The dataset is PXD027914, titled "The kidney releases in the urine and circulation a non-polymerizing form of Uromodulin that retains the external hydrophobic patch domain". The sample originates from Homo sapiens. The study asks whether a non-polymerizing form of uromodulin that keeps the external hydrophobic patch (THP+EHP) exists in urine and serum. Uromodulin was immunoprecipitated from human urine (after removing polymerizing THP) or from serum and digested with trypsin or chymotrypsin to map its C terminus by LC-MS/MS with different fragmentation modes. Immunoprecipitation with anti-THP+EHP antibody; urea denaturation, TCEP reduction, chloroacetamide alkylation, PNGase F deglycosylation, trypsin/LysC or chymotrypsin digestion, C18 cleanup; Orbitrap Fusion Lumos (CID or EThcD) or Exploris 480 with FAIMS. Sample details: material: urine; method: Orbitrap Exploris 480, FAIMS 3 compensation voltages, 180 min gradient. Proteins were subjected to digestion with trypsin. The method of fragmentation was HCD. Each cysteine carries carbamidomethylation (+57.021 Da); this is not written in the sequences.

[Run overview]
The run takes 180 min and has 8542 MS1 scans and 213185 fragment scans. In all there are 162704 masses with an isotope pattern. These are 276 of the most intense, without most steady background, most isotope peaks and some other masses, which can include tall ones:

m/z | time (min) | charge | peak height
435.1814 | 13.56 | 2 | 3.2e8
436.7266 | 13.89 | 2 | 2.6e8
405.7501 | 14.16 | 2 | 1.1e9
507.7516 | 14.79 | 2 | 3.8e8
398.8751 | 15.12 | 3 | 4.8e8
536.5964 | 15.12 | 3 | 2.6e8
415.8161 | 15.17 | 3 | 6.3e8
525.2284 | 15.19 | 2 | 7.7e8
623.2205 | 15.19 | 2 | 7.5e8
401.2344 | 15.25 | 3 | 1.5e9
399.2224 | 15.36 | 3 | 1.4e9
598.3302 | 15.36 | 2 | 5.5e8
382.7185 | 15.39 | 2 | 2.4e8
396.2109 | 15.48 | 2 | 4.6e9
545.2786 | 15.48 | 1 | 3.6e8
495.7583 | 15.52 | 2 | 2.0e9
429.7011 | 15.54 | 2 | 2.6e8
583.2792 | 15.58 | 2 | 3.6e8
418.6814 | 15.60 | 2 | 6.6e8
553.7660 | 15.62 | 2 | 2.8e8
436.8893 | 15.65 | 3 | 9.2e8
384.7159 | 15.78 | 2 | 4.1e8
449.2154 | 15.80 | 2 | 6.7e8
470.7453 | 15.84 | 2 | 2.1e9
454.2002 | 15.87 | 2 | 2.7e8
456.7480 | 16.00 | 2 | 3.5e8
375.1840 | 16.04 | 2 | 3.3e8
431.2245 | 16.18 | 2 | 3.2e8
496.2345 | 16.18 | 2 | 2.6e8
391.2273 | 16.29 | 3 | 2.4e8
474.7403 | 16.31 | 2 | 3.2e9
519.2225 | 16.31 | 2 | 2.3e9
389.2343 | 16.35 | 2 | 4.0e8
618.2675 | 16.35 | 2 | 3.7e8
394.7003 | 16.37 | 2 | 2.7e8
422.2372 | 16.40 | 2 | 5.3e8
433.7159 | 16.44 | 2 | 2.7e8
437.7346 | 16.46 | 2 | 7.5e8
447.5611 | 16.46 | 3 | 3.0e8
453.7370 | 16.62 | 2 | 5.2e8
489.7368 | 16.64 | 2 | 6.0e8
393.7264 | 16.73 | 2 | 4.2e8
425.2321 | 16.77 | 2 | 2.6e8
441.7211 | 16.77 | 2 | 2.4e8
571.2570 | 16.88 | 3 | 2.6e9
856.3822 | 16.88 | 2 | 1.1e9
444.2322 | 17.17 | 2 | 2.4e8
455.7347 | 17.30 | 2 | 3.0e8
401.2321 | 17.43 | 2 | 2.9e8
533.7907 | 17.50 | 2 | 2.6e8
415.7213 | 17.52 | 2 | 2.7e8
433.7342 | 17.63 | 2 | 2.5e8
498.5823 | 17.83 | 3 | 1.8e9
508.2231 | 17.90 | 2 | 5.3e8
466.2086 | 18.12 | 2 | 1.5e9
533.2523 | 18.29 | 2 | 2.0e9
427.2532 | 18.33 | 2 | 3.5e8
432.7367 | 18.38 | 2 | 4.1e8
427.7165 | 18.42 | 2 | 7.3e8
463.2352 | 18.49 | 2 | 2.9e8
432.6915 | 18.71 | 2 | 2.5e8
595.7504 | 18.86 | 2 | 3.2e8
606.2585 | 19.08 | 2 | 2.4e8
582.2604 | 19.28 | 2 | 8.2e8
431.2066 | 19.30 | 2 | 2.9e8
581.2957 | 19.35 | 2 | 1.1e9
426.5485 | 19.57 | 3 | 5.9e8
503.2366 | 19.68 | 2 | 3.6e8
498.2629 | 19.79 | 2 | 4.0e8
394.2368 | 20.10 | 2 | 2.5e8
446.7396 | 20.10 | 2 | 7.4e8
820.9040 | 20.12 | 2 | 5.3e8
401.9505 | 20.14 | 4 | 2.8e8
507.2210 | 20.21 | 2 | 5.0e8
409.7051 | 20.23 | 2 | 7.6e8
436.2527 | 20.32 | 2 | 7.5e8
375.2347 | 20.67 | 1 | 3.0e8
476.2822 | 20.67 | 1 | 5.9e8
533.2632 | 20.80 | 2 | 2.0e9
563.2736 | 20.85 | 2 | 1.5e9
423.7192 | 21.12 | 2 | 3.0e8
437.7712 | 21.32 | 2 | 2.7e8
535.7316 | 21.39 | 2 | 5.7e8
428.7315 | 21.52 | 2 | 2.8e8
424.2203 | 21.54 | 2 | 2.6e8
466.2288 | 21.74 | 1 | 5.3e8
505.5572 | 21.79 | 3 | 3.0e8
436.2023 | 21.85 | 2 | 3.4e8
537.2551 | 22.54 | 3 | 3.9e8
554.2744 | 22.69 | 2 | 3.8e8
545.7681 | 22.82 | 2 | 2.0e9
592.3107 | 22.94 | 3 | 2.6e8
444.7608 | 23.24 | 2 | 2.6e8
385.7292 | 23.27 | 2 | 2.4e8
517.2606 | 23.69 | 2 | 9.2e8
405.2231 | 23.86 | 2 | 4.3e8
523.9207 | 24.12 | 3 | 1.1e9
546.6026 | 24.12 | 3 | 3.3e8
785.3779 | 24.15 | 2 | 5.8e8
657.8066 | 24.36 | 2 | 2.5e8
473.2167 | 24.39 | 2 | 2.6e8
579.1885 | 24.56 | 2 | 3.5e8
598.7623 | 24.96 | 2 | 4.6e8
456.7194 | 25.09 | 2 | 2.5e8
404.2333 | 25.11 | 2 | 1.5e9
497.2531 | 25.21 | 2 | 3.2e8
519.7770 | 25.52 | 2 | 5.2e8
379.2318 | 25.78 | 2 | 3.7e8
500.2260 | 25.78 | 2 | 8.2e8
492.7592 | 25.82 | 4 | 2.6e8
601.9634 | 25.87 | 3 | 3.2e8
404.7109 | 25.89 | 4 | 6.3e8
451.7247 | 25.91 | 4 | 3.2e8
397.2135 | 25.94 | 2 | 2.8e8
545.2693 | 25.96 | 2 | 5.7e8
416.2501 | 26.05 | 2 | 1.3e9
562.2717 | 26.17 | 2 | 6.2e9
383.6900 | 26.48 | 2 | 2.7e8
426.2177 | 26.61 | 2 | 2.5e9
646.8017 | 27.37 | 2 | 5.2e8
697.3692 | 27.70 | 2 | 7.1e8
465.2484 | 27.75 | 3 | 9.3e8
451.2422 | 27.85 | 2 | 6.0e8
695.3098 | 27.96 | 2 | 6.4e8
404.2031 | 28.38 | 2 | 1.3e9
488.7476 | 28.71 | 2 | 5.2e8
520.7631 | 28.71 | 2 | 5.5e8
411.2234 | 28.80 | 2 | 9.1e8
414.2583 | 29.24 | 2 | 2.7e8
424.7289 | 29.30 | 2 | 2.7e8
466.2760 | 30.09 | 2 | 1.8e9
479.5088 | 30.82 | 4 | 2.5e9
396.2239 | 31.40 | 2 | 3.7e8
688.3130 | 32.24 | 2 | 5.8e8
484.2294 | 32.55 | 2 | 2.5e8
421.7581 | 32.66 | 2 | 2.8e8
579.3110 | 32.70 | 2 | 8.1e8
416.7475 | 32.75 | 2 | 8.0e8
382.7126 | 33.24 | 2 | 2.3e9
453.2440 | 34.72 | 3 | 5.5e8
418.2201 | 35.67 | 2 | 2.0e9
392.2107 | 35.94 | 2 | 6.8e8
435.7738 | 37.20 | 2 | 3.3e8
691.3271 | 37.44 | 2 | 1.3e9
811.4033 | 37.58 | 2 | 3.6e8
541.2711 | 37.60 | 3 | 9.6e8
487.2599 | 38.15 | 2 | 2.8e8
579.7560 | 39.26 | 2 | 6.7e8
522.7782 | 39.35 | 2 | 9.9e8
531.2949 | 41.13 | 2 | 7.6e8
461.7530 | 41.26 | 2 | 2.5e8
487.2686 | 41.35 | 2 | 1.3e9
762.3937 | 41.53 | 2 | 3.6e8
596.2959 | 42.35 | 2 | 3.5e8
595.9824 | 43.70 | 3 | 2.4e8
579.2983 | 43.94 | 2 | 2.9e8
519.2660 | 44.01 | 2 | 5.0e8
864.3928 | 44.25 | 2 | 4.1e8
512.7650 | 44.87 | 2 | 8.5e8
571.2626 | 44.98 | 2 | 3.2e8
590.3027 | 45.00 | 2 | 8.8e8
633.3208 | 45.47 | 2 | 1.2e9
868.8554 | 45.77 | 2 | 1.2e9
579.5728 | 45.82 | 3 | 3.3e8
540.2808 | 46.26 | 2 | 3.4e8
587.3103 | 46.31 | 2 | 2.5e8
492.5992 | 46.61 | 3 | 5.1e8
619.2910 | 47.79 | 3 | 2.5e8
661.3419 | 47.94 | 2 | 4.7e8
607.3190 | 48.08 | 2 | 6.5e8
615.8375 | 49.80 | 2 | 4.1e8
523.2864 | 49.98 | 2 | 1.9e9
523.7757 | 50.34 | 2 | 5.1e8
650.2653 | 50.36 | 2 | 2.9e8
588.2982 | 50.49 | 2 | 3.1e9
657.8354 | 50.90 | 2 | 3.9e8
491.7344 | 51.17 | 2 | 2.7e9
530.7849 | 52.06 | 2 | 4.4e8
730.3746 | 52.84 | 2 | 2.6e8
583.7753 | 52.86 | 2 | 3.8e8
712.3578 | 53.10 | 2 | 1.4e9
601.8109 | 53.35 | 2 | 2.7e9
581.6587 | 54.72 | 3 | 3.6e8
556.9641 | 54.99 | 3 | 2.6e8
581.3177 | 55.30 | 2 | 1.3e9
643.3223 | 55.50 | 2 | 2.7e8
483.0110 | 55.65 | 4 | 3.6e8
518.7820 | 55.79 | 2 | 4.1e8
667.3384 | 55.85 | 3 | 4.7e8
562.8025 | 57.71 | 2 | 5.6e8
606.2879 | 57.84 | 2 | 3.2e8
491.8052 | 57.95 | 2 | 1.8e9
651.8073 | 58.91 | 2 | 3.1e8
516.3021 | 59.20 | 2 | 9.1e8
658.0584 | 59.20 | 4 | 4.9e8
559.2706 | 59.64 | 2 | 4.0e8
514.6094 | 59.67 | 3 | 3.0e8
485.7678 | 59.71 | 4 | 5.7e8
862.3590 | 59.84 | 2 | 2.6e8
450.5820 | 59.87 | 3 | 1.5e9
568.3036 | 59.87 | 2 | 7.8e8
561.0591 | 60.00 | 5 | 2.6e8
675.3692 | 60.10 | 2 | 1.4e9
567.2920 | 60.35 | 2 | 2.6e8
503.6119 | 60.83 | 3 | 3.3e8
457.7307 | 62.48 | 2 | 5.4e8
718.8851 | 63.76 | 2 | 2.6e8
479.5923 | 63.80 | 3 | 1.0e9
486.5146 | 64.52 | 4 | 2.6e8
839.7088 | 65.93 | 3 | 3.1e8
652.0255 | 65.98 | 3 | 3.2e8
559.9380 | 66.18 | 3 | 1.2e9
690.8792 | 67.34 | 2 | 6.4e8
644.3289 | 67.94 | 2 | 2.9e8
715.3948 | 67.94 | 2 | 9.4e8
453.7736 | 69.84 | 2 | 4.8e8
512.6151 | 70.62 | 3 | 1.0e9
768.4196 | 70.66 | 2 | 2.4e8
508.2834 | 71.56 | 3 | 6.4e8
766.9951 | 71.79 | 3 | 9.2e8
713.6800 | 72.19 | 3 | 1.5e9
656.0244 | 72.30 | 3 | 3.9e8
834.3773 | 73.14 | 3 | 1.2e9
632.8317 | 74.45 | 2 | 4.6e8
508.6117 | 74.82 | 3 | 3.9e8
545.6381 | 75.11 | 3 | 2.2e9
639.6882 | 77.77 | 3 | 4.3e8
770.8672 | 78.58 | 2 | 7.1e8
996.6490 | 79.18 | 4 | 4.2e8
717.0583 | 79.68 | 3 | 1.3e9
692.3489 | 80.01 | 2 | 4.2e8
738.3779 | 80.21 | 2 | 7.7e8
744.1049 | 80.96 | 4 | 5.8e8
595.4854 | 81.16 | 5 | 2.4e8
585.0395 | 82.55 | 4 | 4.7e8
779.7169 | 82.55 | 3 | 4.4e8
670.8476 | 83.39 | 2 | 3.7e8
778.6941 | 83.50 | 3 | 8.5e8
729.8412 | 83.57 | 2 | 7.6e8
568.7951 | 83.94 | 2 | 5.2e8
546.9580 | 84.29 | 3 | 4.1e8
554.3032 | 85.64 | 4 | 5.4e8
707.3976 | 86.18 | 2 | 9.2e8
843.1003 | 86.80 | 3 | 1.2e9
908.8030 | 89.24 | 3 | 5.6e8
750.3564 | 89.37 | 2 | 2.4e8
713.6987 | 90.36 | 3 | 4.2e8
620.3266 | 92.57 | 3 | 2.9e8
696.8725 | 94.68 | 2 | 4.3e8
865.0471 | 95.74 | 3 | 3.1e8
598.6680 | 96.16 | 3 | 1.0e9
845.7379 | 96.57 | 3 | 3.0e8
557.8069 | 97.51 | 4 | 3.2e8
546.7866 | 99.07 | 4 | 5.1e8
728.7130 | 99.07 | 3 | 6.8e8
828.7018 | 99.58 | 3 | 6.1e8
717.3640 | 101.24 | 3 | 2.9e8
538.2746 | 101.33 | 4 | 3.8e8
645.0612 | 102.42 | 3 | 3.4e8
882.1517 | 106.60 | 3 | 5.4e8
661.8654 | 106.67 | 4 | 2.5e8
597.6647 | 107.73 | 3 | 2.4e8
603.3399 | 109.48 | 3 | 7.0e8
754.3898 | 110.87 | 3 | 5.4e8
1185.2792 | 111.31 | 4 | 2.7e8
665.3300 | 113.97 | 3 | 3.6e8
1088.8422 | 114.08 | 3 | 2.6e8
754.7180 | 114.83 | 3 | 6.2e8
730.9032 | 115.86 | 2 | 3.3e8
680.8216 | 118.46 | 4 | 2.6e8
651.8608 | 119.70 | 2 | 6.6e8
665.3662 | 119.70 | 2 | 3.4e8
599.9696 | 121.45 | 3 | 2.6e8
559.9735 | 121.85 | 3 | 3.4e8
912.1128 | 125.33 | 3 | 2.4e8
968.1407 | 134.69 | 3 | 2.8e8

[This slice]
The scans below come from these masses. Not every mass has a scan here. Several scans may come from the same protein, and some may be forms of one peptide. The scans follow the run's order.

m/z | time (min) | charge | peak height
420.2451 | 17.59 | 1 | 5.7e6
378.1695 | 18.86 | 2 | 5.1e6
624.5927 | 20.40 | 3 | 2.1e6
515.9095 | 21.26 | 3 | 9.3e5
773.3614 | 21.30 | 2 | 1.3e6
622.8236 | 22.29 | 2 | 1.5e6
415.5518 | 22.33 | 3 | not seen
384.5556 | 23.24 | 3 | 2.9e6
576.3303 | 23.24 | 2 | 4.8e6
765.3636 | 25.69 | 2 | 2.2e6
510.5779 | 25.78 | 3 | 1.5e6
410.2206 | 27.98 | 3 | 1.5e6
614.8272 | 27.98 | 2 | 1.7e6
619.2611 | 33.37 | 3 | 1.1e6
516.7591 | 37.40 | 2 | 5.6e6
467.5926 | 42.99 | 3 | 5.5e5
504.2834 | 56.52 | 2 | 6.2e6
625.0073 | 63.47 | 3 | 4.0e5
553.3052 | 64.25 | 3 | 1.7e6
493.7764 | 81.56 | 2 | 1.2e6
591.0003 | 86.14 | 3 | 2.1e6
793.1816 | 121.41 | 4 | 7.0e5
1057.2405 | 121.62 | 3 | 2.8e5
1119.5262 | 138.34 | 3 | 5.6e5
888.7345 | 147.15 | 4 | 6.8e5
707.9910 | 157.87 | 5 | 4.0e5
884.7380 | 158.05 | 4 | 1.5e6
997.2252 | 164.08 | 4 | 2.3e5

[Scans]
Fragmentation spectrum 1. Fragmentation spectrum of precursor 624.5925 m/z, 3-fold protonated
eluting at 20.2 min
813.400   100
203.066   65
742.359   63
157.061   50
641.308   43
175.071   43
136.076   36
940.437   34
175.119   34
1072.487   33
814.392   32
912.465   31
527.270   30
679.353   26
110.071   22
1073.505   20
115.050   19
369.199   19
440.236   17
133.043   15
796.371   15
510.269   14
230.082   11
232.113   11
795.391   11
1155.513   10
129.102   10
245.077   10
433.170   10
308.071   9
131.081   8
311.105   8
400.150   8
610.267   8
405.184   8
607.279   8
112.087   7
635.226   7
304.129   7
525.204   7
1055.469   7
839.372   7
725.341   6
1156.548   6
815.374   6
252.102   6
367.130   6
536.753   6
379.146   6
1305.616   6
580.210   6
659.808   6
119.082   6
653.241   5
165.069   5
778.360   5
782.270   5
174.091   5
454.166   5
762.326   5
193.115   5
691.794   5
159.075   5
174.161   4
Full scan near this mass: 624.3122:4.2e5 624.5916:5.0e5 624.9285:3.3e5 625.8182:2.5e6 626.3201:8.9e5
Peak labels:
| m/z | ion |
|---|---|
| 175.119 | y1 +R |
| 369.199 | y3 +GH |
| 440.236 | y4 +A |
| 527.270 | y5 +S |
| 641.308 | y6 +N |
| 742.359 | y7 +T |
| 813.400 | y8 +A |
| 912.465 | y9 +V |
| 1072.487 | y10 +C |
| 536.753 | y10^2 |
| 610.267 | y11^2 +M[Oxidation] |
| 691.794 | y12^2 +Y |
| 203.066 | b2 +SD |
| 653.241 | b6 |
| 725.341 | y7-NH3 |
| 795.391 | y8-H2O |
| 796.371 | y8-NH3 |
| 1055.469 | y10-NH3 |
| 762.326 | y14-NH3^2 |
| 635.226 | b6-H2O |
| 782.270 | b7-H2O |
| 175.071 | a2 |
| 131.081 | internal GT-CO |
| 159.075 | internal GT |
| 245.077 | internal DE |
| 308.071 | internal M[Oxidation]C |
| 311.105 | internal YM[Oxidation] |
| 110.071 | imm. H |
| 112.087 | imm. R-NH3 |
| 133.043 | imm. C(cam) |
| 136.076 | imm. Y |
Top hit: SDEGTYM[Oxidation]CVATNSAGHR 99%

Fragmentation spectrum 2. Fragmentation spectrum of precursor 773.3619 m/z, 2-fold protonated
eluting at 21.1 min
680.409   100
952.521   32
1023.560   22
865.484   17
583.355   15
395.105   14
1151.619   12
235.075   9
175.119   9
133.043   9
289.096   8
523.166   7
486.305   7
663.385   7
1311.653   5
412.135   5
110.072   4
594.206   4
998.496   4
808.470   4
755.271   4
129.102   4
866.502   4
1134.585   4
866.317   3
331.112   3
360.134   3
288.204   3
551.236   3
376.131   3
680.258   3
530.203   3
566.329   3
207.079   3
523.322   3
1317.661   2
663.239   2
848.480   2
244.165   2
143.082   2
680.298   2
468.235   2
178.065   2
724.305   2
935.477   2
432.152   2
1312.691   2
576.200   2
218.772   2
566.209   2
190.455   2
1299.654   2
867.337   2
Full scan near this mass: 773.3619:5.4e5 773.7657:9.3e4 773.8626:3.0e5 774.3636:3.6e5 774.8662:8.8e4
Peak labels:
| m/z | ion |
|---|---|
| 175.119 | y1 +R |
| 288.204 | y2 +I |
| 486.305 | y4 +PT |
| 583.355 | y5 +P |
| 680.409 | y6 +P |
| 808.470 | y7 +Q |
| 865.484 | y8 +G |
| 952.521 | y9 +S |
| 1023.560 | y10 +A |
| 1151.619 | y11 +Q |
| 1311.653 | y12 +C |
| 235.075 | b2 +M[Oxidation]S |
| 395.105 | b3 +C |
| 523.166 | b4 +Q |
| 594.206 | b5 +A |
| 866.317 | b8 +SGQ |
| 566.329 | y5-NH3 |
| 663.385 | y6-NH3 |
| 1134.585 | y11-NH3 |
| 530.203 | b5-CH4SO |
| 576.200 | b5-H2O |
| 207.079 | a2 |
| 566.209 | a5 |
| 289.096 | internal CQ |
| 360.134 | internal CQA |
| 376.131 | internal SCQ |
| 133.043 | imm. C(cam) |
Top hit: M[Oxidation]SCQASGQPPPTIR 99%

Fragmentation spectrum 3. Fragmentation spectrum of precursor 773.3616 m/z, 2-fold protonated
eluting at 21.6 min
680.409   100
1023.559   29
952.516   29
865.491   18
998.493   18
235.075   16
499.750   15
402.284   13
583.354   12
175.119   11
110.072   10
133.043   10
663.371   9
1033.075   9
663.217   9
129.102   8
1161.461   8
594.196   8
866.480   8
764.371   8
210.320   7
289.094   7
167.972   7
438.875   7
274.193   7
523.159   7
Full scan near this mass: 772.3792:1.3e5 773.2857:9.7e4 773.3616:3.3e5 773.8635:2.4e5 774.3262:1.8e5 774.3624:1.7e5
The same precursor as scan 2. The peaks in common include scan 2's b4, b5, y1, y5, y6, y8, y9 and y10.
Peak labels:
| m/z | ion |
|---|---|
| 175.119 | y1 +R |
| 583.354 | y5 |
| 680.409 | y6 +P |
| 865.491 | y8 +GQ |
| 952.516 | y9 +S |
| 1023.559 | y10 +A |
| 235.075 | b2 +M[Oxidation]S |
| 523.159 | b4 +CQ |
| 594.196 | b5 +A |
| 663.371 | y6-NH3 |
| 663.217 | b6-H2O |
| 289.094 | internal CQ |
| 133.043 | imm. C(cam) |
Top hit: M[Oxidation]SCQASGQPPPTIR 99%

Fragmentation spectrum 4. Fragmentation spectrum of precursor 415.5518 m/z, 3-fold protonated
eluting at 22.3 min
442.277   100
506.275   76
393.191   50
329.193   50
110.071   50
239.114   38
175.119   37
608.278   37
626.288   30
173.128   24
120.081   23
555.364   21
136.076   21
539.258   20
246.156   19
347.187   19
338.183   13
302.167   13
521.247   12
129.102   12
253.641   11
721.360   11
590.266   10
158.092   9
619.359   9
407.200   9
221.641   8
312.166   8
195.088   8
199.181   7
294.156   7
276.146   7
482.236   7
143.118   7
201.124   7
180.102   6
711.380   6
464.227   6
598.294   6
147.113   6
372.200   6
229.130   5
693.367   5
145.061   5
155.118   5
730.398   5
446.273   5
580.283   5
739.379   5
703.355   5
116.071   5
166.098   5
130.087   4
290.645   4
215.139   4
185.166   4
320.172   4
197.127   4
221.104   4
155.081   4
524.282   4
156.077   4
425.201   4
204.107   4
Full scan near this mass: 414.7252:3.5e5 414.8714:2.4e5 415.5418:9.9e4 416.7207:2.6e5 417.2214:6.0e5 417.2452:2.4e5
Peak labels:
| m/z | ion |
|---|---|
| 175.119 | y1 +R |
| 246.156 | y2 +A |
| 393.191 | y3 +M[Oxidation] |
| 506.275 | y4 +L |
| 253.641 | y4^2 |
| 619.359 | y5 +L |
| 239.114 | b2 +HT |
| 338.183 | b3 +V |
| 482.236 | b5 +SG |
| 539.258 | b6 +G |
| 626.288 | b7 +S |
| 739.379 | b8 +L |
| 158.092 | y1-NH3 |
| 229.130 | y2-NH3 |
| 329.193 | y3-CH4SO |
| 442.277 | y4-CH4SO |
| 221.641 | y4-CH4SO^2 |
| 555.364 | y5-CH4SO |
| 221.104 | b2-H2O |
| 320.172 | b3-H2O |
| 407.200 | b4-H2O |
| 204.107 | b4-H2O^2 |
| 464.227 | b5-H2O |
| 521.247 | b6-H2O |
| 608.278 | b7-H2O |
| 721.360 | b8-H2O |
| 598.294 | a7 |
| 711.380 | a8 |
| 145.061 | internal SG |
| 173.128 | internal TV-CO |
| 201.124 | internal TV |
| 110.071 | imm. H |
Top hit: HTVSGGSLLM[Oxidation]AR 99%

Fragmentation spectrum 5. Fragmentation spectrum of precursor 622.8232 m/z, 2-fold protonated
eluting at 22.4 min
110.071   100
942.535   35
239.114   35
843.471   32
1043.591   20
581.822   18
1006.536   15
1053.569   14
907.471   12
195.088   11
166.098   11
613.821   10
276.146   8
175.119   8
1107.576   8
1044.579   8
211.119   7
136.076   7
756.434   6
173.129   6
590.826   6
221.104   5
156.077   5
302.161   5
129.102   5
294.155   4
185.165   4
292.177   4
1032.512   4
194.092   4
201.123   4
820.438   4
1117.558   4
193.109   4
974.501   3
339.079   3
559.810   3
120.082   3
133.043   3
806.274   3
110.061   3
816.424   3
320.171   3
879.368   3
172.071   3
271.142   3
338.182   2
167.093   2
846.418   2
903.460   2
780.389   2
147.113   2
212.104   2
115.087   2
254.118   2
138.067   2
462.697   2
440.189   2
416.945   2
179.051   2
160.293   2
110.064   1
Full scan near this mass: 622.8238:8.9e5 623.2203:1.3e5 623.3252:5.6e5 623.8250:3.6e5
Same neutral mass as scan 4, at another charge and at about the same time. The peaks in common include that scan's b2, b3 and y1.
Peak labels:
| m/z | ion |
|---|---|
| 175.119 | y1 +R |
| 820.438 | y8 |
| 907.471 | y9 +S |
| 1006.536 | y10 +V |
| 1107.576 | y11 +T |
| 239.114 | b2 +HT |
| 338.182 | b3 +V |
| 756.434 | y8-CH4SO |
| 843.471 | y9-CH4SO |
| 942.535 | y10-CH4SO |
| 1043.591 | y11-CH4SO |
| 221.104 | b2-H2O |
| 320.171 | b3-H2O |
| 211.119 | a2 |
| 590.826 | precursor-CH4SO^2 |
| 613.821 | precursor-H2O^2 |
| 173.129 | internal TV-CO |
| 201.123 | internal TV |
| 110.071 | imm. H |
Top hit: HTVSGGSLLM[Oxidation]AR 90%

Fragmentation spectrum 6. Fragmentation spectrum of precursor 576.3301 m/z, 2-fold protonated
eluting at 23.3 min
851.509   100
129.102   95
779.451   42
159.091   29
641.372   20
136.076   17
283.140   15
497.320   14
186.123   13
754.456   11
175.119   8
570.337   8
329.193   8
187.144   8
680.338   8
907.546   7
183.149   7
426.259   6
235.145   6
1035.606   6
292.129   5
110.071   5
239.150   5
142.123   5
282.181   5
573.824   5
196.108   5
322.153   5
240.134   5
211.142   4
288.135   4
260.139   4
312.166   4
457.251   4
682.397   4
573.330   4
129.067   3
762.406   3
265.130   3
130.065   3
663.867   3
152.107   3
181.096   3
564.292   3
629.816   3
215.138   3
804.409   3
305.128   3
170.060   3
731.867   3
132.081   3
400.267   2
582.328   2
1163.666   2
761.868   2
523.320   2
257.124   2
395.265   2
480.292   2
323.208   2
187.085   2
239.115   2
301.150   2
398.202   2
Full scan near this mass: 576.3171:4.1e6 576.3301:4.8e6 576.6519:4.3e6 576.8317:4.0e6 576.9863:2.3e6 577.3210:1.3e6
Peak labels:
| m/z | ion |
|---|---|
| 175.119 | y1 +R |
| 329.193 | y3 +PG |
| 457.251 | y4 +Q |
| 570.337 | y5 +L |
| 641.372 | y6 +A |
| 754.456 | y7 +L |
| 851.509 | y8 +P |
| 426.259 | y8^2 |
| 301.150 | b3 +DGK |
| 398.202 | b4 +P |
| 582.328 | b6 +LA |
| 312.166 | y3-NH3 |
| 283.140 | b3-H2O |
| 282.181 | internal PLA |
| 395.265 | internal PLAL |
| 523.320 | internal PLALQ |
Top hit: DGKPLALQPGR 99%

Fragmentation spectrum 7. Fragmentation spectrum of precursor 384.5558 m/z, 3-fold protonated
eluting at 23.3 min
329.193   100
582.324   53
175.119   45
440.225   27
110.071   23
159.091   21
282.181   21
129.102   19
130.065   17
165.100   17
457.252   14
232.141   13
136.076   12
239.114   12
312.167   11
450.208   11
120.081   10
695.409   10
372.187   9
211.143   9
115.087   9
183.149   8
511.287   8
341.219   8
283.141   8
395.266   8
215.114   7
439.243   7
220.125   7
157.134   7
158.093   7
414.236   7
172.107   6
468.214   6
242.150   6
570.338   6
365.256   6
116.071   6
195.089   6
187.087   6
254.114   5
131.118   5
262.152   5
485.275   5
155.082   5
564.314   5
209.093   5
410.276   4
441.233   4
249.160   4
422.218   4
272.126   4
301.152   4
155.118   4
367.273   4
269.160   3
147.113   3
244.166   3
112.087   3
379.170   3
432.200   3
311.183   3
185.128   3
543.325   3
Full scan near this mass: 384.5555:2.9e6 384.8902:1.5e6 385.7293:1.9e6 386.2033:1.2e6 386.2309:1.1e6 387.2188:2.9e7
Same neutral mass as scan 6, in a different charge state and at about the same time. Recurring here: scan 6's b3, b6, y1, y3, y4 and y5.
Peak labels:
| m/z | ion |
|---|---|
| 175.119 | y1 +R |
| 232.141 | y2 +G |
| 329.193 | y3 +P |
| 165.100 | y3^2 |
| 457.252 | y4 +Q |
| 570.338 | y5 +L |
| 301.152 | b3 +DGK |
| 511.287 | b5 +PL |
| 582.324 | b6 +A |
| 695.409 | b7 +L |
| 158.093 | y1-NH3 |
| 215.114 | y2-NH3 |
| 311.183 | y3-H2O |
| 312.167 | y3-NH3 |
| 439.243 | y4-H2O |
| 440.225 | y4-NH3 |
| 283.141 | b3-H2O |
| 564.314 | b6-H2O |
| 155.082 | internal PG |
| 157.134 | internal LA-CO |
| 183.149 | internal PL-CO |
| 185.128 | internal LA |
| 211.143 | internal PL |
| 242.150 | internal LQ |
| 282.181 | internal PLA |
| 395.266 | internal PLAL |
| 410.276 | internal KPLA |
| 112.087 | imm. R-NH3 |
Top hit: DGKPLALQPGR 99%

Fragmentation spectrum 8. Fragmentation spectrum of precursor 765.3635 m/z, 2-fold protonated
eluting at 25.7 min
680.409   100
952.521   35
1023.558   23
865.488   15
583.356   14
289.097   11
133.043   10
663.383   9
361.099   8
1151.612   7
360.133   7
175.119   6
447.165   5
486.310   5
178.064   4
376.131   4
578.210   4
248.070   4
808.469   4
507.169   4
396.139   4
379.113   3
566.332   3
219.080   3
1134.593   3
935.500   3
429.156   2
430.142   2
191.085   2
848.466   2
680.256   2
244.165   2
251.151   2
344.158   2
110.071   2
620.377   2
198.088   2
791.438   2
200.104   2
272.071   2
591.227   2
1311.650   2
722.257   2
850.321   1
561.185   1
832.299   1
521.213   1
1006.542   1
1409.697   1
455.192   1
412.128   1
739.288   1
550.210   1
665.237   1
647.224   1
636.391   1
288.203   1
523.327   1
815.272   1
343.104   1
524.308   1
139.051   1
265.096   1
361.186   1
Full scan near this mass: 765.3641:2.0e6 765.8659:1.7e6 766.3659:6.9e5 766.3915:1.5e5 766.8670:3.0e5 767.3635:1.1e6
Relative to scan 3, the neutral mass is about 16.00 Da lighter. The peaks in common include scan 3's y1, y5, y6, y8, y9 and y10. Moved by the same mass: scan 3's b2 to 219.080, b4 to 507.169, b5 to 578.210.
Peak labels:
| m/z | ion |
|---|---|
| 175.119 | y1 +R |
| 288.203 | y2 +I |
| 583.356 | y5 +PPT |
| 680.409 | y6 +P |
| 808.469 | y7 +Q |
| 865.488 | y8 +G |
| 952.521 | y9 +S |
| 1023.558 | y10 +A |
| 1151.612 | y11 +Q |
| 1311.650 | y12 +C |
| 219.080 | b2 +MS |
| 379.113 | b3 +C |
| 507.169 | b4 +Q |
| 578.210 | b5 +A |
| 665.237 | b6 +S |
| 722.257 | b7 +G |
| 850.321 | b8 +Q |
| 566.332 | y5-NH3 |
| 663.383 | y6-NH3 |
| 791.438 | y7-NH3 |
| 848.466 | y8-NH3 |
| 935.500 | y9-NH3 |
| 1006.542 | y10-NH3 |
| 1134.593 | y11-NH3 |
| 361.099 | b3-H2O |
| 561.185 | b5-NH3 |
| 647.224 | b6-H2O |
| 832.299 | b8-H2O |
| 191.085 | a2 |
| 550.210 | a5 |
| 200.104 | internal QA |
| 248.070 | internal SC |
| 289.097 | internal CQ |
| 344.158 | internal QASG |
| 360.133 | internal CQA |
| 376.131 | internal SCQ |
| 447.165 | internal SCQA |
| 133.043 | imm. C(cam) |
Top hit: MSCQASGQPPPTIR 99%

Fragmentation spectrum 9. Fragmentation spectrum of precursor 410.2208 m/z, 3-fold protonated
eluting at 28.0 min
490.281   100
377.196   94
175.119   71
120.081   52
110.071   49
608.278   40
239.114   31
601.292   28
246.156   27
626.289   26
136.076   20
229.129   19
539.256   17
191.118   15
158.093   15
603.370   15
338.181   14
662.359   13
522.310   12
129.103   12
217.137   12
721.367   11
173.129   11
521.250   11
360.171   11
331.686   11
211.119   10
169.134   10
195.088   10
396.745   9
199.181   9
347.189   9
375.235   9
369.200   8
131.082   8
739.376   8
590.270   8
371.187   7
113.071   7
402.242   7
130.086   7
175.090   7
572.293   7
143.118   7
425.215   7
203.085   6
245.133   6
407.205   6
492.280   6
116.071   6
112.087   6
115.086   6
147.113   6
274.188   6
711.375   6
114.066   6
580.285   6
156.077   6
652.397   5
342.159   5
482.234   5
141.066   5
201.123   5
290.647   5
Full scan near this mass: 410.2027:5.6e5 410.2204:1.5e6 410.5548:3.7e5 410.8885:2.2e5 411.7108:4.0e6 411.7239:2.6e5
Relative to scan 5, the neutral mass is about 15.99 Da lighter. The peaks in common include that scan's b2, b3 and y1.
Peak labels:
| m/z | ion |
|---|---|
| 175.119 | y1 +R |
| 246.156 | y2 +A |
| 377.196 | y3 +M |
| 490.281 | y4 +L |
| 603.370 | y5 +L |
| 239.114 | b2 +HT |
| 338.181 | b3 +V |
| 425.215 | b4 +S |
| 482.234 | b5 +G |
| 539.256 | b6 +G |
| 626.289 | b7 +S |
| 739.376 | b8 +L |
| 158.093 | y1-NH3 |
| 229.129 | y2-NH3 |
| 360.171 | y3-NH3 |
| 407.205 | b4-H2O |
| 521.250 | b6-H2O |
| 608.278 | b7-H2O |
| 721.367 | b8-H2O |
| 211.119 | a2 |
| 711.375 | a8 |
| 173.129 | internal TV-CO |
| 175.090 | internal MA-CO |
| 201.123 | internal TV |
| 203.085 | internal MA |
| 217.137 | internal LM-CO |
| 245.133 | internal LM |
| 110.071 | imm. H |
| 112.087 | imm. R-NH3 |
Top hit: HTVSGGSLLMAR 99%

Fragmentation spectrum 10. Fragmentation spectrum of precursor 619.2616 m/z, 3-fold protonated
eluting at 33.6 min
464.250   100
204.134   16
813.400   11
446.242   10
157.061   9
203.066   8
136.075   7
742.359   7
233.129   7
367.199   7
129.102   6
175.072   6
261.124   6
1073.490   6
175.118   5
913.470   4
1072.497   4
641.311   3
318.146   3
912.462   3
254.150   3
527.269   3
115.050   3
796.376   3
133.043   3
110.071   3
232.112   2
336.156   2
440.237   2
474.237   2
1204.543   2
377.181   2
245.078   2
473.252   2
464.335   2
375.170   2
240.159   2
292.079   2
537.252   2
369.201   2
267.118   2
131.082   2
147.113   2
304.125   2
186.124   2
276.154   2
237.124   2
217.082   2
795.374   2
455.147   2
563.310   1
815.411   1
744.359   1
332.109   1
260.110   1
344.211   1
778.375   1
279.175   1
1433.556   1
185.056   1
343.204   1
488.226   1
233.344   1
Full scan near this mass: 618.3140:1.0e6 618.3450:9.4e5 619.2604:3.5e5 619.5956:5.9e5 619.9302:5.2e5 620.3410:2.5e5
Compared with scan 1, the neutral mass is about 15.99 Da lighter. Shared peaks include that scan's y3, y4, y5, y6, y7, y8, y9 and y10.
Peak labels:
| m/z | ion |
|---|---|
| 175.118 | y1 +R |
| 369.201 | y3 +GH |
| 440.237 | y4 +A |
| 527.269 | y5 +S |
| 641.311 | y6 +N |
| 742.359 | y7 +T |
| 813.400 | y8 +A |
| 912.462 | y9 +V |
| 1072.497 | y10 +C |
| 203.066 | b2 +SD |
| 332.109 | b3 +E |
| 796.376 | y8-NH3 |
| 185.056 | b2-H2O |
| 175.072 | a2 |
| 110.071 | imm. H |
| 133.043 | imm. C(cam) |
| 136.075 | imm. Y |
Top hit: SDEGTYMCVATNSAGHR 99%

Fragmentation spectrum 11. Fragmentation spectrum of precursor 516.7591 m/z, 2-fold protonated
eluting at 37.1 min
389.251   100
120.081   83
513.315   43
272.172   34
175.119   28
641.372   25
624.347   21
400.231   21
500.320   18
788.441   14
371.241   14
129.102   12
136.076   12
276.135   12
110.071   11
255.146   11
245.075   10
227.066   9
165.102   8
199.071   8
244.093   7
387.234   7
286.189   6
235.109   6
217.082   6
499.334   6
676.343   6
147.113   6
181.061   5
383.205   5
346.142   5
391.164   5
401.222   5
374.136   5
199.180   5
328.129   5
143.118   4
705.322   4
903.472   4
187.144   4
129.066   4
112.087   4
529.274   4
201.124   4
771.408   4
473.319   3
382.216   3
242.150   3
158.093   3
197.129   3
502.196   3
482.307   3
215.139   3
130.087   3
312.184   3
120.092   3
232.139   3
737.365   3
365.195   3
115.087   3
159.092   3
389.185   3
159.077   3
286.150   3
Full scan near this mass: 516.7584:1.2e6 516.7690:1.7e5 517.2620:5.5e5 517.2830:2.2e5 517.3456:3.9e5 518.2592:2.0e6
Peak labels:
| m/z | ion |
|---|---|
| 175.119 | y1 +R |
| 272.172 | y2 +P |
| 400.231 | y3 +Q |
| 513.315 | y4 +I |
| 641.372 | y5 +Q |
| 788.441 | y6 +F |
| 903.472 | y7 +D |
| 245.075 | b2 +ED |
| 158.093 | y1-NH3 |
| 255.146 | y2-NH3 |
| 383.205 | y3-NH3 |
| 624.347 | y5-NH3 |
| 771.408 | y6-NH3 |
| 227.066 | b2-H2O |
| 374.136 | b3-H2O |
| 502.196 | b4-H2O |
| 217.082 | a2 |
| 242.150 | internal QI |
| 276.135 | internal FQ |
| 391.164 | internal DFQ |
| 112.087 | imm. R-NH3 |
| 120.081 | imm. F |
Top hit: EDFQIQPR 99%

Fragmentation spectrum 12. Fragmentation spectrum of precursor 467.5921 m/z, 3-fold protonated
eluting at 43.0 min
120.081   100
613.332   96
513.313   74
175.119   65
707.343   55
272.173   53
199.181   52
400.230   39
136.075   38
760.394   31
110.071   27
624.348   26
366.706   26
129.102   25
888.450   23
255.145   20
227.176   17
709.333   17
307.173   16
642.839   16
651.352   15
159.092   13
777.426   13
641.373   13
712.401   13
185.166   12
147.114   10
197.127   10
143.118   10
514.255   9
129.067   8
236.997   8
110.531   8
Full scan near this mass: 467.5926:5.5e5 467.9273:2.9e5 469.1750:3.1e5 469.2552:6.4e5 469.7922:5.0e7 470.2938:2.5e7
Relative to scan 11, the neutral mass is about 368.25 Da heavier. The peaks in common include that scan's y1, y2, y3, y4 and y5. Moved by the same mass: that scan's b2 to 613.332 (b5 here).
Peak labels:
| m/z | ion |
|---|---|
| 175.119 | y1 +R |
| 272.173 | y2 +P |
| 400.230 | y3 +Q |
| 513.313 | y4 +I |
| 641.373 | y5 +Q |
| 651.352 | y10^2 |
| 613.332 | b5 |
| 307.173 | b5^2 |
| 760.394 | b6 +F |
| 888.450 | b7 +Q |
| 255.145 | y2-NH3 |
| 624.348 | y5-NH3 |
| 642.839 | y10-NH3^2 |
| 185.166 | a2 |
| 120.081 | imm. F |
Top hit: VLREDFQIQPR 99%

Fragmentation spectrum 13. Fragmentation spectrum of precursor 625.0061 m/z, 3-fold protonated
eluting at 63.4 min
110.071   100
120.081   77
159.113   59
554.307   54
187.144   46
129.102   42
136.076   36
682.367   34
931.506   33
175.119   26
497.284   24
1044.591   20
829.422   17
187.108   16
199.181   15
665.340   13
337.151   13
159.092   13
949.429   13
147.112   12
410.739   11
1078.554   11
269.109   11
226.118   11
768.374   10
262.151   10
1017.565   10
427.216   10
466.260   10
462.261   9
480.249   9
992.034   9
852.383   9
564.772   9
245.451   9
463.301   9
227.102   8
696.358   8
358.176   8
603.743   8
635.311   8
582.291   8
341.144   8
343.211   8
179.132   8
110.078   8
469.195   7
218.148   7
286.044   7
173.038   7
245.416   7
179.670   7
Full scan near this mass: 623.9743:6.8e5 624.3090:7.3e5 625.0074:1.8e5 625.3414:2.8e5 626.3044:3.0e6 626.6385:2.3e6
Peak labels:
| m/z | ion |
|---|---|
| 175.119 | y1 +R |
| 343.211 | y3 +PA |
| 497.284 | y5 +PG |
| 554.307 | y6 +G |
| 682.367 | y7 +Q |
| 829.422 | y8 +F |
| 463.301 | b4 |
| 931.506 | b8 |
| 466.260 | b8^2 |
| 1044.591 | b9 +L |
| 665.340 | y7-NH3 |
| 199.181 | a2 |
| 226.118 | internal PQ |
| 582.291 | internal PQDQL |
| 110.071 | imm. H |
| 120.081 | imm. F |
Top hit: ILVHPQDQLFQGPGPAR 99%

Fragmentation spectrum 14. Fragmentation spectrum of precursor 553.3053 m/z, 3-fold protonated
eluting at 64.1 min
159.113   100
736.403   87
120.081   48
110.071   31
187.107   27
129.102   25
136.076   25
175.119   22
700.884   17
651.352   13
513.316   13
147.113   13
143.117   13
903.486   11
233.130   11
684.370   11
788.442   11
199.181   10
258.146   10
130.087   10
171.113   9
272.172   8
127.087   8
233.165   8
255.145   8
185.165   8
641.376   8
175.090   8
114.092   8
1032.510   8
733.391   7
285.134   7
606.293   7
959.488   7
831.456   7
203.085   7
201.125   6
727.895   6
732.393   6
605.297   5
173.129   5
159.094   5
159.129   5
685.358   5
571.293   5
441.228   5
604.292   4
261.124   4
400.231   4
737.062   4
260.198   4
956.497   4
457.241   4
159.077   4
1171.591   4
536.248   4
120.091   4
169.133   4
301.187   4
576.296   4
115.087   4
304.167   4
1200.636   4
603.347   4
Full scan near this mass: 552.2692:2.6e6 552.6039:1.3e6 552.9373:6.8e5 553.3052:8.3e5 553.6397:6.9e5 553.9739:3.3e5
Relative to scan 12, the neutral mass is about 257.14 Da heavier. The peaks in common include scan 12's y1, y2, y3, y4, y5 and y10^2.
Peak labels:
| m/z | ion |
|---|---|
| 175.119 | y1 +R |
| 272.172 | y2 +P |
| 400.231 | y3 +Q |
| 513.316 | y4 +I |
| 641.376 | y5 +Q |
| 788.442 | y6 +F |
| 1032.510 | y8 +ED |
| 651.352 | y10^2 +LR |
| 700.884 | y11^2 +V |
| 736.403 | y12^2 +A |
| 187.107 | b2 +SV |
| 258.146 | b3 +A |
| 255.145 | y2-NH3 |
| 1171.591 | y9-NH3 |
| 727.895 | y12-NH3^2 |
| 685.358 | b12-NH3^2 |
| 733.391 | b13-H2O^2 |
| 159.113 | a2 |
| 143.117 | internal VA-CO |
| 171.113 | internal VA |
| 120.081 | imm. F |
Top hit: SVAVLREDFQIQPR 99%

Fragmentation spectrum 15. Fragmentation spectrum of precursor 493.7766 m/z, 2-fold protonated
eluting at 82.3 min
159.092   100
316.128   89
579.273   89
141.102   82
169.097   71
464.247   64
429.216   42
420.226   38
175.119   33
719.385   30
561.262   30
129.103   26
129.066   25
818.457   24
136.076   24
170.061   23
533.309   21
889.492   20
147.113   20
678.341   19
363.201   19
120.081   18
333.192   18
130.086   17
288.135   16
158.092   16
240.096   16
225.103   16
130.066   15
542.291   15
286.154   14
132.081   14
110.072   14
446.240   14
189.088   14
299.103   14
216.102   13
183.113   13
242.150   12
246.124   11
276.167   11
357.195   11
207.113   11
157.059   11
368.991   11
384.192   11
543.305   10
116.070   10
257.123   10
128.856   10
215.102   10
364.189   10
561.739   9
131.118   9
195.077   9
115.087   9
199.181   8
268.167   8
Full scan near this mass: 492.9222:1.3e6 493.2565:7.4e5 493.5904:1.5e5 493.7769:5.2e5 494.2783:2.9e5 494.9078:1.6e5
Peak labels:
| m/z | ion |
|---|---|
| 147.113 | y1 +K |
| 333.192 | y2 +W |
| 420.226 | y3 +S |
| 533.309 | y4 +L |
| 719.385 | y5 +W |
| 818.457 | y6 +V |
| 889.492 | y7 +A |
| 169.097 | b2 +PA |
| 268.167 | b3 +V |
| 129.103 | y1-H2O |
| 130.086 | y1-NH3 |
| 141.102 | a2 |
| 159.092 | imm. W |
Top hit: PAVWLSWK 99%

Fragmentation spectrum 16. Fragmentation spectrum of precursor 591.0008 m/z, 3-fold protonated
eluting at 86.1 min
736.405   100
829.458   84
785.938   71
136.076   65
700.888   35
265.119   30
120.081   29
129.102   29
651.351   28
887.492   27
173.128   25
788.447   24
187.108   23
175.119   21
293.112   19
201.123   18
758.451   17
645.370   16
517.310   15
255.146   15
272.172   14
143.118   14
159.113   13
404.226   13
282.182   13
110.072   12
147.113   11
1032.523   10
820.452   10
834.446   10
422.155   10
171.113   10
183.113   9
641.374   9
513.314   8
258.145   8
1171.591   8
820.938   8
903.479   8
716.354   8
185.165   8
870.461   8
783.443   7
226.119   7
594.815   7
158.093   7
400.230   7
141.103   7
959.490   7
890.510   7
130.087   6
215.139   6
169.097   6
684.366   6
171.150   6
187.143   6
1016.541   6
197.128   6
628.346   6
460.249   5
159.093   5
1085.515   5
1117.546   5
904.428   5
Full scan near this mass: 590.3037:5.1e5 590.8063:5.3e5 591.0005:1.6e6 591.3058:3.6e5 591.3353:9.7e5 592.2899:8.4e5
Compared with scan 14, the neutral mass is about 113.09 Da heavier. The peaks in common include scan 14's y3, y4, y5, y6, y8, y10^2, y11^2 and y12^2.
Peak labels:
| m/z | ion |
|---|---|
| 175.119 | y1 +R |
| 272.172 | y2 +P |
| 400.230 | y3 +Q |
| 513.314 | y4 +I |
| 641.374 | y5 +Q |
| 788.447 | y6 +F |
| 903.479 | y7 +D |
| 1032.523 | y8 +E |
| 594.815 | y9^2 +R |
| 651.351 | y10^2 +L |
| 700.888 | y11^2 +V |
| 736.405 | y12^2 +A |
| 785.938 | y13^2 +V |
| 829.458 | y14^2 +S |
| 201.123 | b2 +LS |
| 158.093 | y1-NH3 |
| 255.146 | y2-NH3 |
| 1171.591 | y9-NH3 |
| 820.452 | y14-H2O^2 |
| 820.938 | y14-NH3^2 |
| 183.113 | b2-H2O |
| 282.182 | b3-H2O |
| 173.128 | a2 |
| 143.118 | internal VA-CO |
| 159.113 | internal SV-CO |
| 169.097 | internal SV-H2O |
| 171.113 | internal VA |
| 187.108 | internal SV |
| 226.119 | internal QP |
| 258.145 | internal SVA |
| 120.081 | imm. F |
Top hit: LSVAVLREDFQIQPR 99%
Probable second peptide in the scan: YEELQITAGR/2 at m/z 590.30, with b2 293.112, y4 404.226, b3 422.155, y5 517.310, y6 645.370, y7 758.451, y8 887.492, y9 1016.541

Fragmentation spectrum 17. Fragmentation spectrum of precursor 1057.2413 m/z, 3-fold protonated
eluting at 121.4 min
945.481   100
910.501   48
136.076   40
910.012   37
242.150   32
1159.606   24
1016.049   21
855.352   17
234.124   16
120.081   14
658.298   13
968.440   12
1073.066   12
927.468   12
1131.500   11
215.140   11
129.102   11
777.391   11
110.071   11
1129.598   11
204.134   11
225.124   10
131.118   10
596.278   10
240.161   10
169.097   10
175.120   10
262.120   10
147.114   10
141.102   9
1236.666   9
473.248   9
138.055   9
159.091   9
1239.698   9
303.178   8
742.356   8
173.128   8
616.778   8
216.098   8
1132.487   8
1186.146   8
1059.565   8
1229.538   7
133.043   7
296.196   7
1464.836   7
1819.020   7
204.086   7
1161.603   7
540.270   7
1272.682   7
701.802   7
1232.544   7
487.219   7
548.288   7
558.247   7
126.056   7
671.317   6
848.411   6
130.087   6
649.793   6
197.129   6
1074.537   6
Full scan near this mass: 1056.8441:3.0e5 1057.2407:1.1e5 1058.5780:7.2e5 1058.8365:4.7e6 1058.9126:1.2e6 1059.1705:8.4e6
Peak labels:
| m/z | ion |
|---|---|
| 147.114 | y1 +K |
| 1239.698 | y10 |
| 1464.836 | y12 +PK |
| 1819.020 | y16 |
| 910.012 | y16^2 |
| 1016.049 | y18^2 +PD |
| 1073.066 | y19^2 +N |
| 1129.598 | y20^2 +L |
| 1186.146 | y21^2 +L |
| 242.150 | b2 +IQ |
| 1236.666 | b11 |
| 129.102 | y1-H2O |
| 130.087 | y1-NH3 |
| 225.124 | b2-NH3 |
| 159.091 | imm. W |
Top hit: IQLEN[Deamidated]VTLLNPDPAEGPKPRPAVWLSWK 45%; alternatively IQLENVTLLNPDPAEGPKPRPAVWLSWK as its M+1 isotope 40%

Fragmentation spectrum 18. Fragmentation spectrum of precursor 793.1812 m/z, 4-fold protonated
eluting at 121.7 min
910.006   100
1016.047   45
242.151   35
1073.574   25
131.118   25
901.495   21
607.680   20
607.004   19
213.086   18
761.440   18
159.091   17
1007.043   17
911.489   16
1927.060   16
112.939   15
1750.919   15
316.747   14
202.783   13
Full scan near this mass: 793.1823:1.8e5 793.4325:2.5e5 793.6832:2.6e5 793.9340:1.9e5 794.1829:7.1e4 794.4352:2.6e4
Peak labels:
| m/z | ion |
|---|---|
| 761.440 | y13^2 |
| 910.006 | y16^2 +PAE |
| 607.004 | y16^3 |
| 1016.047 | y18^2 +PD |
| 242.151 | b2 +IQ |
| 901.495 | y16-NH3^2 |
| 1007.043 | y18-H2O^2 |
| 213.086 | internal N[Deamidated]P |
| 159.091 | imm. W |
Top hit: IQLENVTLLN[Deamidated]PDPAEGPKPRPAVWLSWK 50%; alternatively IQLEN[Deamidated]VTLLNPDPAEGPKPRPAVWLSWK 10%

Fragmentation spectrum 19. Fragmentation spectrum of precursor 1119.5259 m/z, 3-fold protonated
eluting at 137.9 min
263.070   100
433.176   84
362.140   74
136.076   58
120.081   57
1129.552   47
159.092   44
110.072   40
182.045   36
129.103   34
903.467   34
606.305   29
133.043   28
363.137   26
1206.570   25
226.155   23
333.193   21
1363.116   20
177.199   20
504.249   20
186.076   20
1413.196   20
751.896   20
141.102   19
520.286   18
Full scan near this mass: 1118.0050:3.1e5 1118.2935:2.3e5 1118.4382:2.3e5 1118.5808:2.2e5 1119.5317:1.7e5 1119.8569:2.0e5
Peak labels:
| m/z | ion |
|---|---|
| 333.193 | y2 +WK |
| 606.305 | y4 +SW |
| 903.467 | y7 +PTV |
| 1129.552 | y9 +PE |
| 1363.116 | y23^2 |
| 263.070 | b2 +DM[Oxidation] |
| 362.140 | b3 +V |
| 433.176 | b4 +A |
| 129.103 | y1-H2O |
| 110.072 | imm. H |
| 120.081 | imm. F |
| 133.043 | imm. C(cam) |
| 159.092 | imm. W |
Top hit: DM[Oxidation]VAVVGEQFTLECGPPWGHPEPTVSWWK as its M+1 isotope 90%

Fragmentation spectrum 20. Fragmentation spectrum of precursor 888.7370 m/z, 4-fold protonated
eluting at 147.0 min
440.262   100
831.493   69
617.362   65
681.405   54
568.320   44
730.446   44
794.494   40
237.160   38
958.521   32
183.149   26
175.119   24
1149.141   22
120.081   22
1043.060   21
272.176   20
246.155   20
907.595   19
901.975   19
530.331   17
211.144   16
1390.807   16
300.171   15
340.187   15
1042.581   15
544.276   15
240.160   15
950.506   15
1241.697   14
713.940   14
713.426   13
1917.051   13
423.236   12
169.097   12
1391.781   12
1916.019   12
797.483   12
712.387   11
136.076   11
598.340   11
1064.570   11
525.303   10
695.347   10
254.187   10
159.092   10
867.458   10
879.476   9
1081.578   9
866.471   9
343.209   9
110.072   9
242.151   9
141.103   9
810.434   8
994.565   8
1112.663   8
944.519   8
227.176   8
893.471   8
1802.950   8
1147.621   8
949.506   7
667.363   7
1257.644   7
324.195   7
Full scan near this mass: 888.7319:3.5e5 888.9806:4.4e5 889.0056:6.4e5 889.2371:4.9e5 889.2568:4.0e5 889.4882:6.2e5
Peak labels:
| m/z | ion |
|---|---|
| 175.119 | y1 +R |
| 246.155 | y2 +A |
| 343.209 | y3 +P |
| 440.262 | y4 +P |
| 568.320 | y5 +Q |
| 681.405 | y6 +L |
| 794.494 | y7 +L |
| 1390.807 | y13 |
| 1149.141 | y21^2 |
| 300.171 | b2 +WL |
| 712.387 | b6 |
| 423.236 | y4-NH3 |
| 695.347 | b6-NH3 |
| 1257.644 | b23-H2O^2 |
| 272.176 | a2 |
| 544.276 | internal PLSM[Oxidation]V |
| 110.072 | imm. H |
| 159.092 | imm. W |
Top hit: WLLNGQPLSM[Oxidation]VPPDPHHLLPDGTLLLLQPPAR 90%

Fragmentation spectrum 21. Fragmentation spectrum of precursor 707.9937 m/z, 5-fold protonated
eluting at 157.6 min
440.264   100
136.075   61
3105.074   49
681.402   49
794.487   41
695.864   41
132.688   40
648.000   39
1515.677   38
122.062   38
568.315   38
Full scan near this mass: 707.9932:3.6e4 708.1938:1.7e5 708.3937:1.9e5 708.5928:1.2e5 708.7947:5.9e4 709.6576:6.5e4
Against scan 20, this peptide measures about 15.99 Da lighter. Recurring here: that scan's y4, y5, y6 and y7.
Peak labels:
| m/z | ion |
|---|---|
| 440.264 | y4 |
| 568.315 | y5 +Q |
| 681.402 | y6 +L |
| 794.487 | y7 +L |
Top hit: WLLNGQPLSMVPPDPHHLLPDGTLLLLQPPAR 60%

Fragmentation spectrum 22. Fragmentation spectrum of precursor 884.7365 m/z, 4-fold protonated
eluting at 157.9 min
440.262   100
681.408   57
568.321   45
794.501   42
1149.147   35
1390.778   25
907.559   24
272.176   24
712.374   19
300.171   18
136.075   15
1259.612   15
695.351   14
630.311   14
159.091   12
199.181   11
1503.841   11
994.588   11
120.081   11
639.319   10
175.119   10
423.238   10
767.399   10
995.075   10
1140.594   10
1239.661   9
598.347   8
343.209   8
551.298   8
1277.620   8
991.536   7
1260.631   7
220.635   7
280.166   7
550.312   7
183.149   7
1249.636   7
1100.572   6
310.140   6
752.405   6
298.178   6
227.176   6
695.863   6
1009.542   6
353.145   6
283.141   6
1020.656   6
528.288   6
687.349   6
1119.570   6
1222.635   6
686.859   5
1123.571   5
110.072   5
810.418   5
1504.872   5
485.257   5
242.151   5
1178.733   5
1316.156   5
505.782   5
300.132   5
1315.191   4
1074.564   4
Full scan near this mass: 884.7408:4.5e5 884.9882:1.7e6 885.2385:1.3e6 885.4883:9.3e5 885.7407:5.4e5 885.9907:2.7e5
Against scan 20, the neutral mass is about 16.00 Da lighter. Shared peaks include that scan's y1, y3, y4, y5, y6, y7, y13 and y21^2.
Peak labels:
| m/z | ion |
|---|---|
| 175.119 | y1 +R |
| 343.209 | y3 +PA |
| 440.262 | y4 +P |
| 220.635 | y4^2 |
| 568.321 | y5 +Q |
| 681.408 | y6 +L |
| 794.501 | y7 +L |
| 907.559 | y8 +L |
| 1020.656 | y9 +L |
| 1178.733 | y11 +GT |
| 1390.778 | y13 +PD |
| 994.588 | y18^2 |
| 1149.147 | y21^2 +PPD |
| 300.171 | b2 +WL |
| 712.374 | b6 |
| 1009.542 | b9 +PLS |
| 1140.594 | b10 +M |
| 1239.661 | b11 +V |
| 1315.191 | b24^2 |
| 423.238 | y4-NH3 |
| 551.298 | y5-NH3 |
| 695.351 | b6-NH3 |
| 991.536 | b9-H2O |
| 1123.571 | b10-NH3 |
| 1222.635 | b11-NH3 |
| 1249.636 | b23-H2O^2 |
| 272.176 | a2 |
| 199.181 | internal LL-CO |
| 227.176 | internal LL |
| 242.151 | internal LQ |
| 280.166 | internal PLS-H2O |
| 283.141 | internal GQP |
| 298.178 | internal PLS |
| 300.132 | internal NGQ |
| 310.140 | internal PPD |
| 528.288 | internal PLSMV |
| 598.347 | internal PHHLL |
| 110.072 | imm. H |
| 159.091 | imm. W |
Top hit: WLLNGQPLSMVPPDPHHLLPDGTLLLLQPPAR 99%

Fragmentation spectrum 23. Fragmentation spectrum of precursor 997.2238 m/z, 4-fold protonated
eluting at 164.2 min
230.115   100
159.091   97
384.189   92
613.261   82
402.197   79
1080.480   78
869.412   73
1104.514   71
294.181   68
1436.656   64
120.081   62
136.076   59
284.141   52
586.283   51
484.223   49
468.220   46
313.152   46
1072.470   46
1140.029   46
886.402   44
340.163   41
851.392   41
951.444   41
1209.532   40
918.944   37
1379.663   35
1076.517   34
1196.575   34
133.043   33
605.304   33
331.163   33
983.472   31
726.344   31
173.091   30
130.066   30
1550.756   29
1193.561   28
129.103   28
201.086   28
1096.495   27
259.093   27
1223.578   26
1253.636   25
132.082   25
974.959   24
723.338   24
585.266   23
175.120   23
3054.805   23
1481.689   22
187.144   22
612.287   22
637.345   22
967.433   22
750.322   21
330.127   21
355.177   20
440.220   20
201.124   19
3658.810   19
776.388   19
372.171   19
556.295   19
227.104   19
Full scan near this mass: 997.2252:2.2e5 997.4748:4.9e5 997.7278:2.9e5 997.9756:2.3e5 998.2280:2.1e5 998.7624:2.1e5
Peak labels:
| m/z | ion |
|---|---|
| 294.181 | y2 +FK |
| 586.283 | y4 +YE |
| 886.402 | y7 +GQD |
| 1072.470 | y8 +W |
| 1209.532 | y9 +H |
| 1379.663 | y11 +GL |
| 1436.656 | y12 +G |
| 918.944 | y16^2 |
| 1104.514 | y19^2 +GWQ |
| 1140.029 | y20^2 +A |
| 1196.575 | y21^2 +L |
| 230.115 | b2 +TQ |
| 331.163 | b3 +T |
| 402.197 | b4 +A |
| 869.412 | b10 |
| 1223.578 | b13 +PWA |
| 1481.689 | b15 +EE |
| 1550.756 | b30^2 |
| 129.103 | y1-H2O |
| 313.152 | b3-H2O |
| 384.189 | b4-H2O |
| 723.338 | b8-H2O |
| 851.392 | b10-H2O |
| 173.091 | internal TA |
| 201.086 | internal AE |
| 259.093 | internal EE |
| 284.141 | internal PW |
| 340.163 | internal PGGQ |
| 355.177 | internal APW |
| 468.220 | internal PGGQGA |
| 484.223 | internal PWAE |
| 613.261 | internal PWAEE |
| 726.344 | internal PWAEEL |
| 120.081 | imm. F |
| 136.076 | imm. Y |
| 159.091 | imm. W |
Top hit: TQTAPGGQGAPWAEELLAGWQSAELGGLHWGQDYEFK 90%

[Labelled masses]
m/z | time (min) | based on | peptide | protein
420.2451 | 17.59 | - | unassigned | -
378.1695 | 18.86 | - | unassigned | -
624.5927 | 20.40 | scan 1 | SDEGTYM[Oxidation]CVATNSAGHR | ROBO4
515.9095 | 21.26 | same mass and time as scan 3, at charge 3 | M[Oxidation]SCQASGQPPPTIR | ROBO4
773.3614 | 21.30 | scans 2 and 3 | M[Oxidation]SCQASGQPPPTIR | ROBO4
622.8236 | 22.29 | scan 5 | HTVSGGSLLM[Oxidation]AR | ROBO4
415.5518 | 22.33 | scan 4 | HTVSGGSLLM[Oxidation]AR | ROBO4
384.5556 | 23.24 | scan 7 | DGKPLALQPGR | ROBO4
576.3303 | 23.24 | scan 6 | DGKPLALQPGR | ROBO4
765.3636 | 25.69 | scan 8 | MSCQASGQPPPTIR | ROBO4
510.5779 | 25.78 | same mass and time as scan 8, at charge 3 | MSCQASGQPPPTIR | ROBO4
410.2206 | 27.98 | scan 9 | HTVSGGSLLMAR | ROBO4
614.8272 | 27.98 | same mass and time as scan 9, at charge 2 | HTVSGGSLLMAR | ROBO4
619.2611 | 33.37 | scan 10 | SDEGTYMCVATNSAGHR | ROBO4
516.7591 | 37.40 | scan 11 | EDFQIQPR | ROBO4
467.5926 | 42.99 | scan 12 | VLREDFQIQPR | ROBO4
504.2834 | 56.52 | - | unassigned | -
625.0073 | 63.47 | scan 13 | ILVHPQDQLFQGPGPAR | ROBO4
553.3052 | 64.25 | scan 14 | SVAVLREDFQIQPR | ROBO4
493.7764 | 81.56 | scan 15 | PAVWLSWK | ROBO4
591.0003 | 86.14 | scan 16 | LSVAVLREDFQIQPR | ROBO4
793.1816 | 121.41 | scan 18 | IQLENVTLLN[Deamidated]PDPAEGPKPRPAVWLSWK (only a guess) | ROBO4, if the peptide is right
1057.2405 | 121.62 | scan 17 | IQLEN[Deamidated]VTLLNPDPAEGPKPRPAVWLSWK (uncertain) | ROBO4
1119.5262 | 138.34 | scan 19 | DM[Oxidation]VAVVGEQFTLECGPPWGHPEPTVSWWK as its M+1 isotope | ROBO4
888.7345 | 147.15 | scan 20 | WLLNGQPLSM[Oxidation]VPPDPHHLLPDGTLLLLQPPAR | ROBO4
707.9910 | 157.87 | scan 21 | WLLNGQPLSMVPPDPHHLLPDGTLLLLQPPAR (uncertain) | ROBO4, if the peptide is right
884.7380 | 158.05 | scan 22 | WLLNGQPLSMVPPDPHHLLPDGTLLLLQPPAR | ROBO4
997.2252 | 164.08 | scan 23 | TQTAPGGQGAPWAEELLAGWQSAELGGLHWGQDYEFK | ROBO4

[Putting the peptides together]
- Scans 1, 2, 3, 4, 5, 6, 7, 8, 9, 10, 11, 12, 13, 14, 15, 16, 17, 19, 20, 22 and 23: 14 peptides of Roundabout homolog 4 (ROBO4, Q8WZ75). These scans cover residues 34-96, 130-196, 200-216, 242-269 and 286-322 of its 1007 residues. Scans 18 and 21 may belong here too.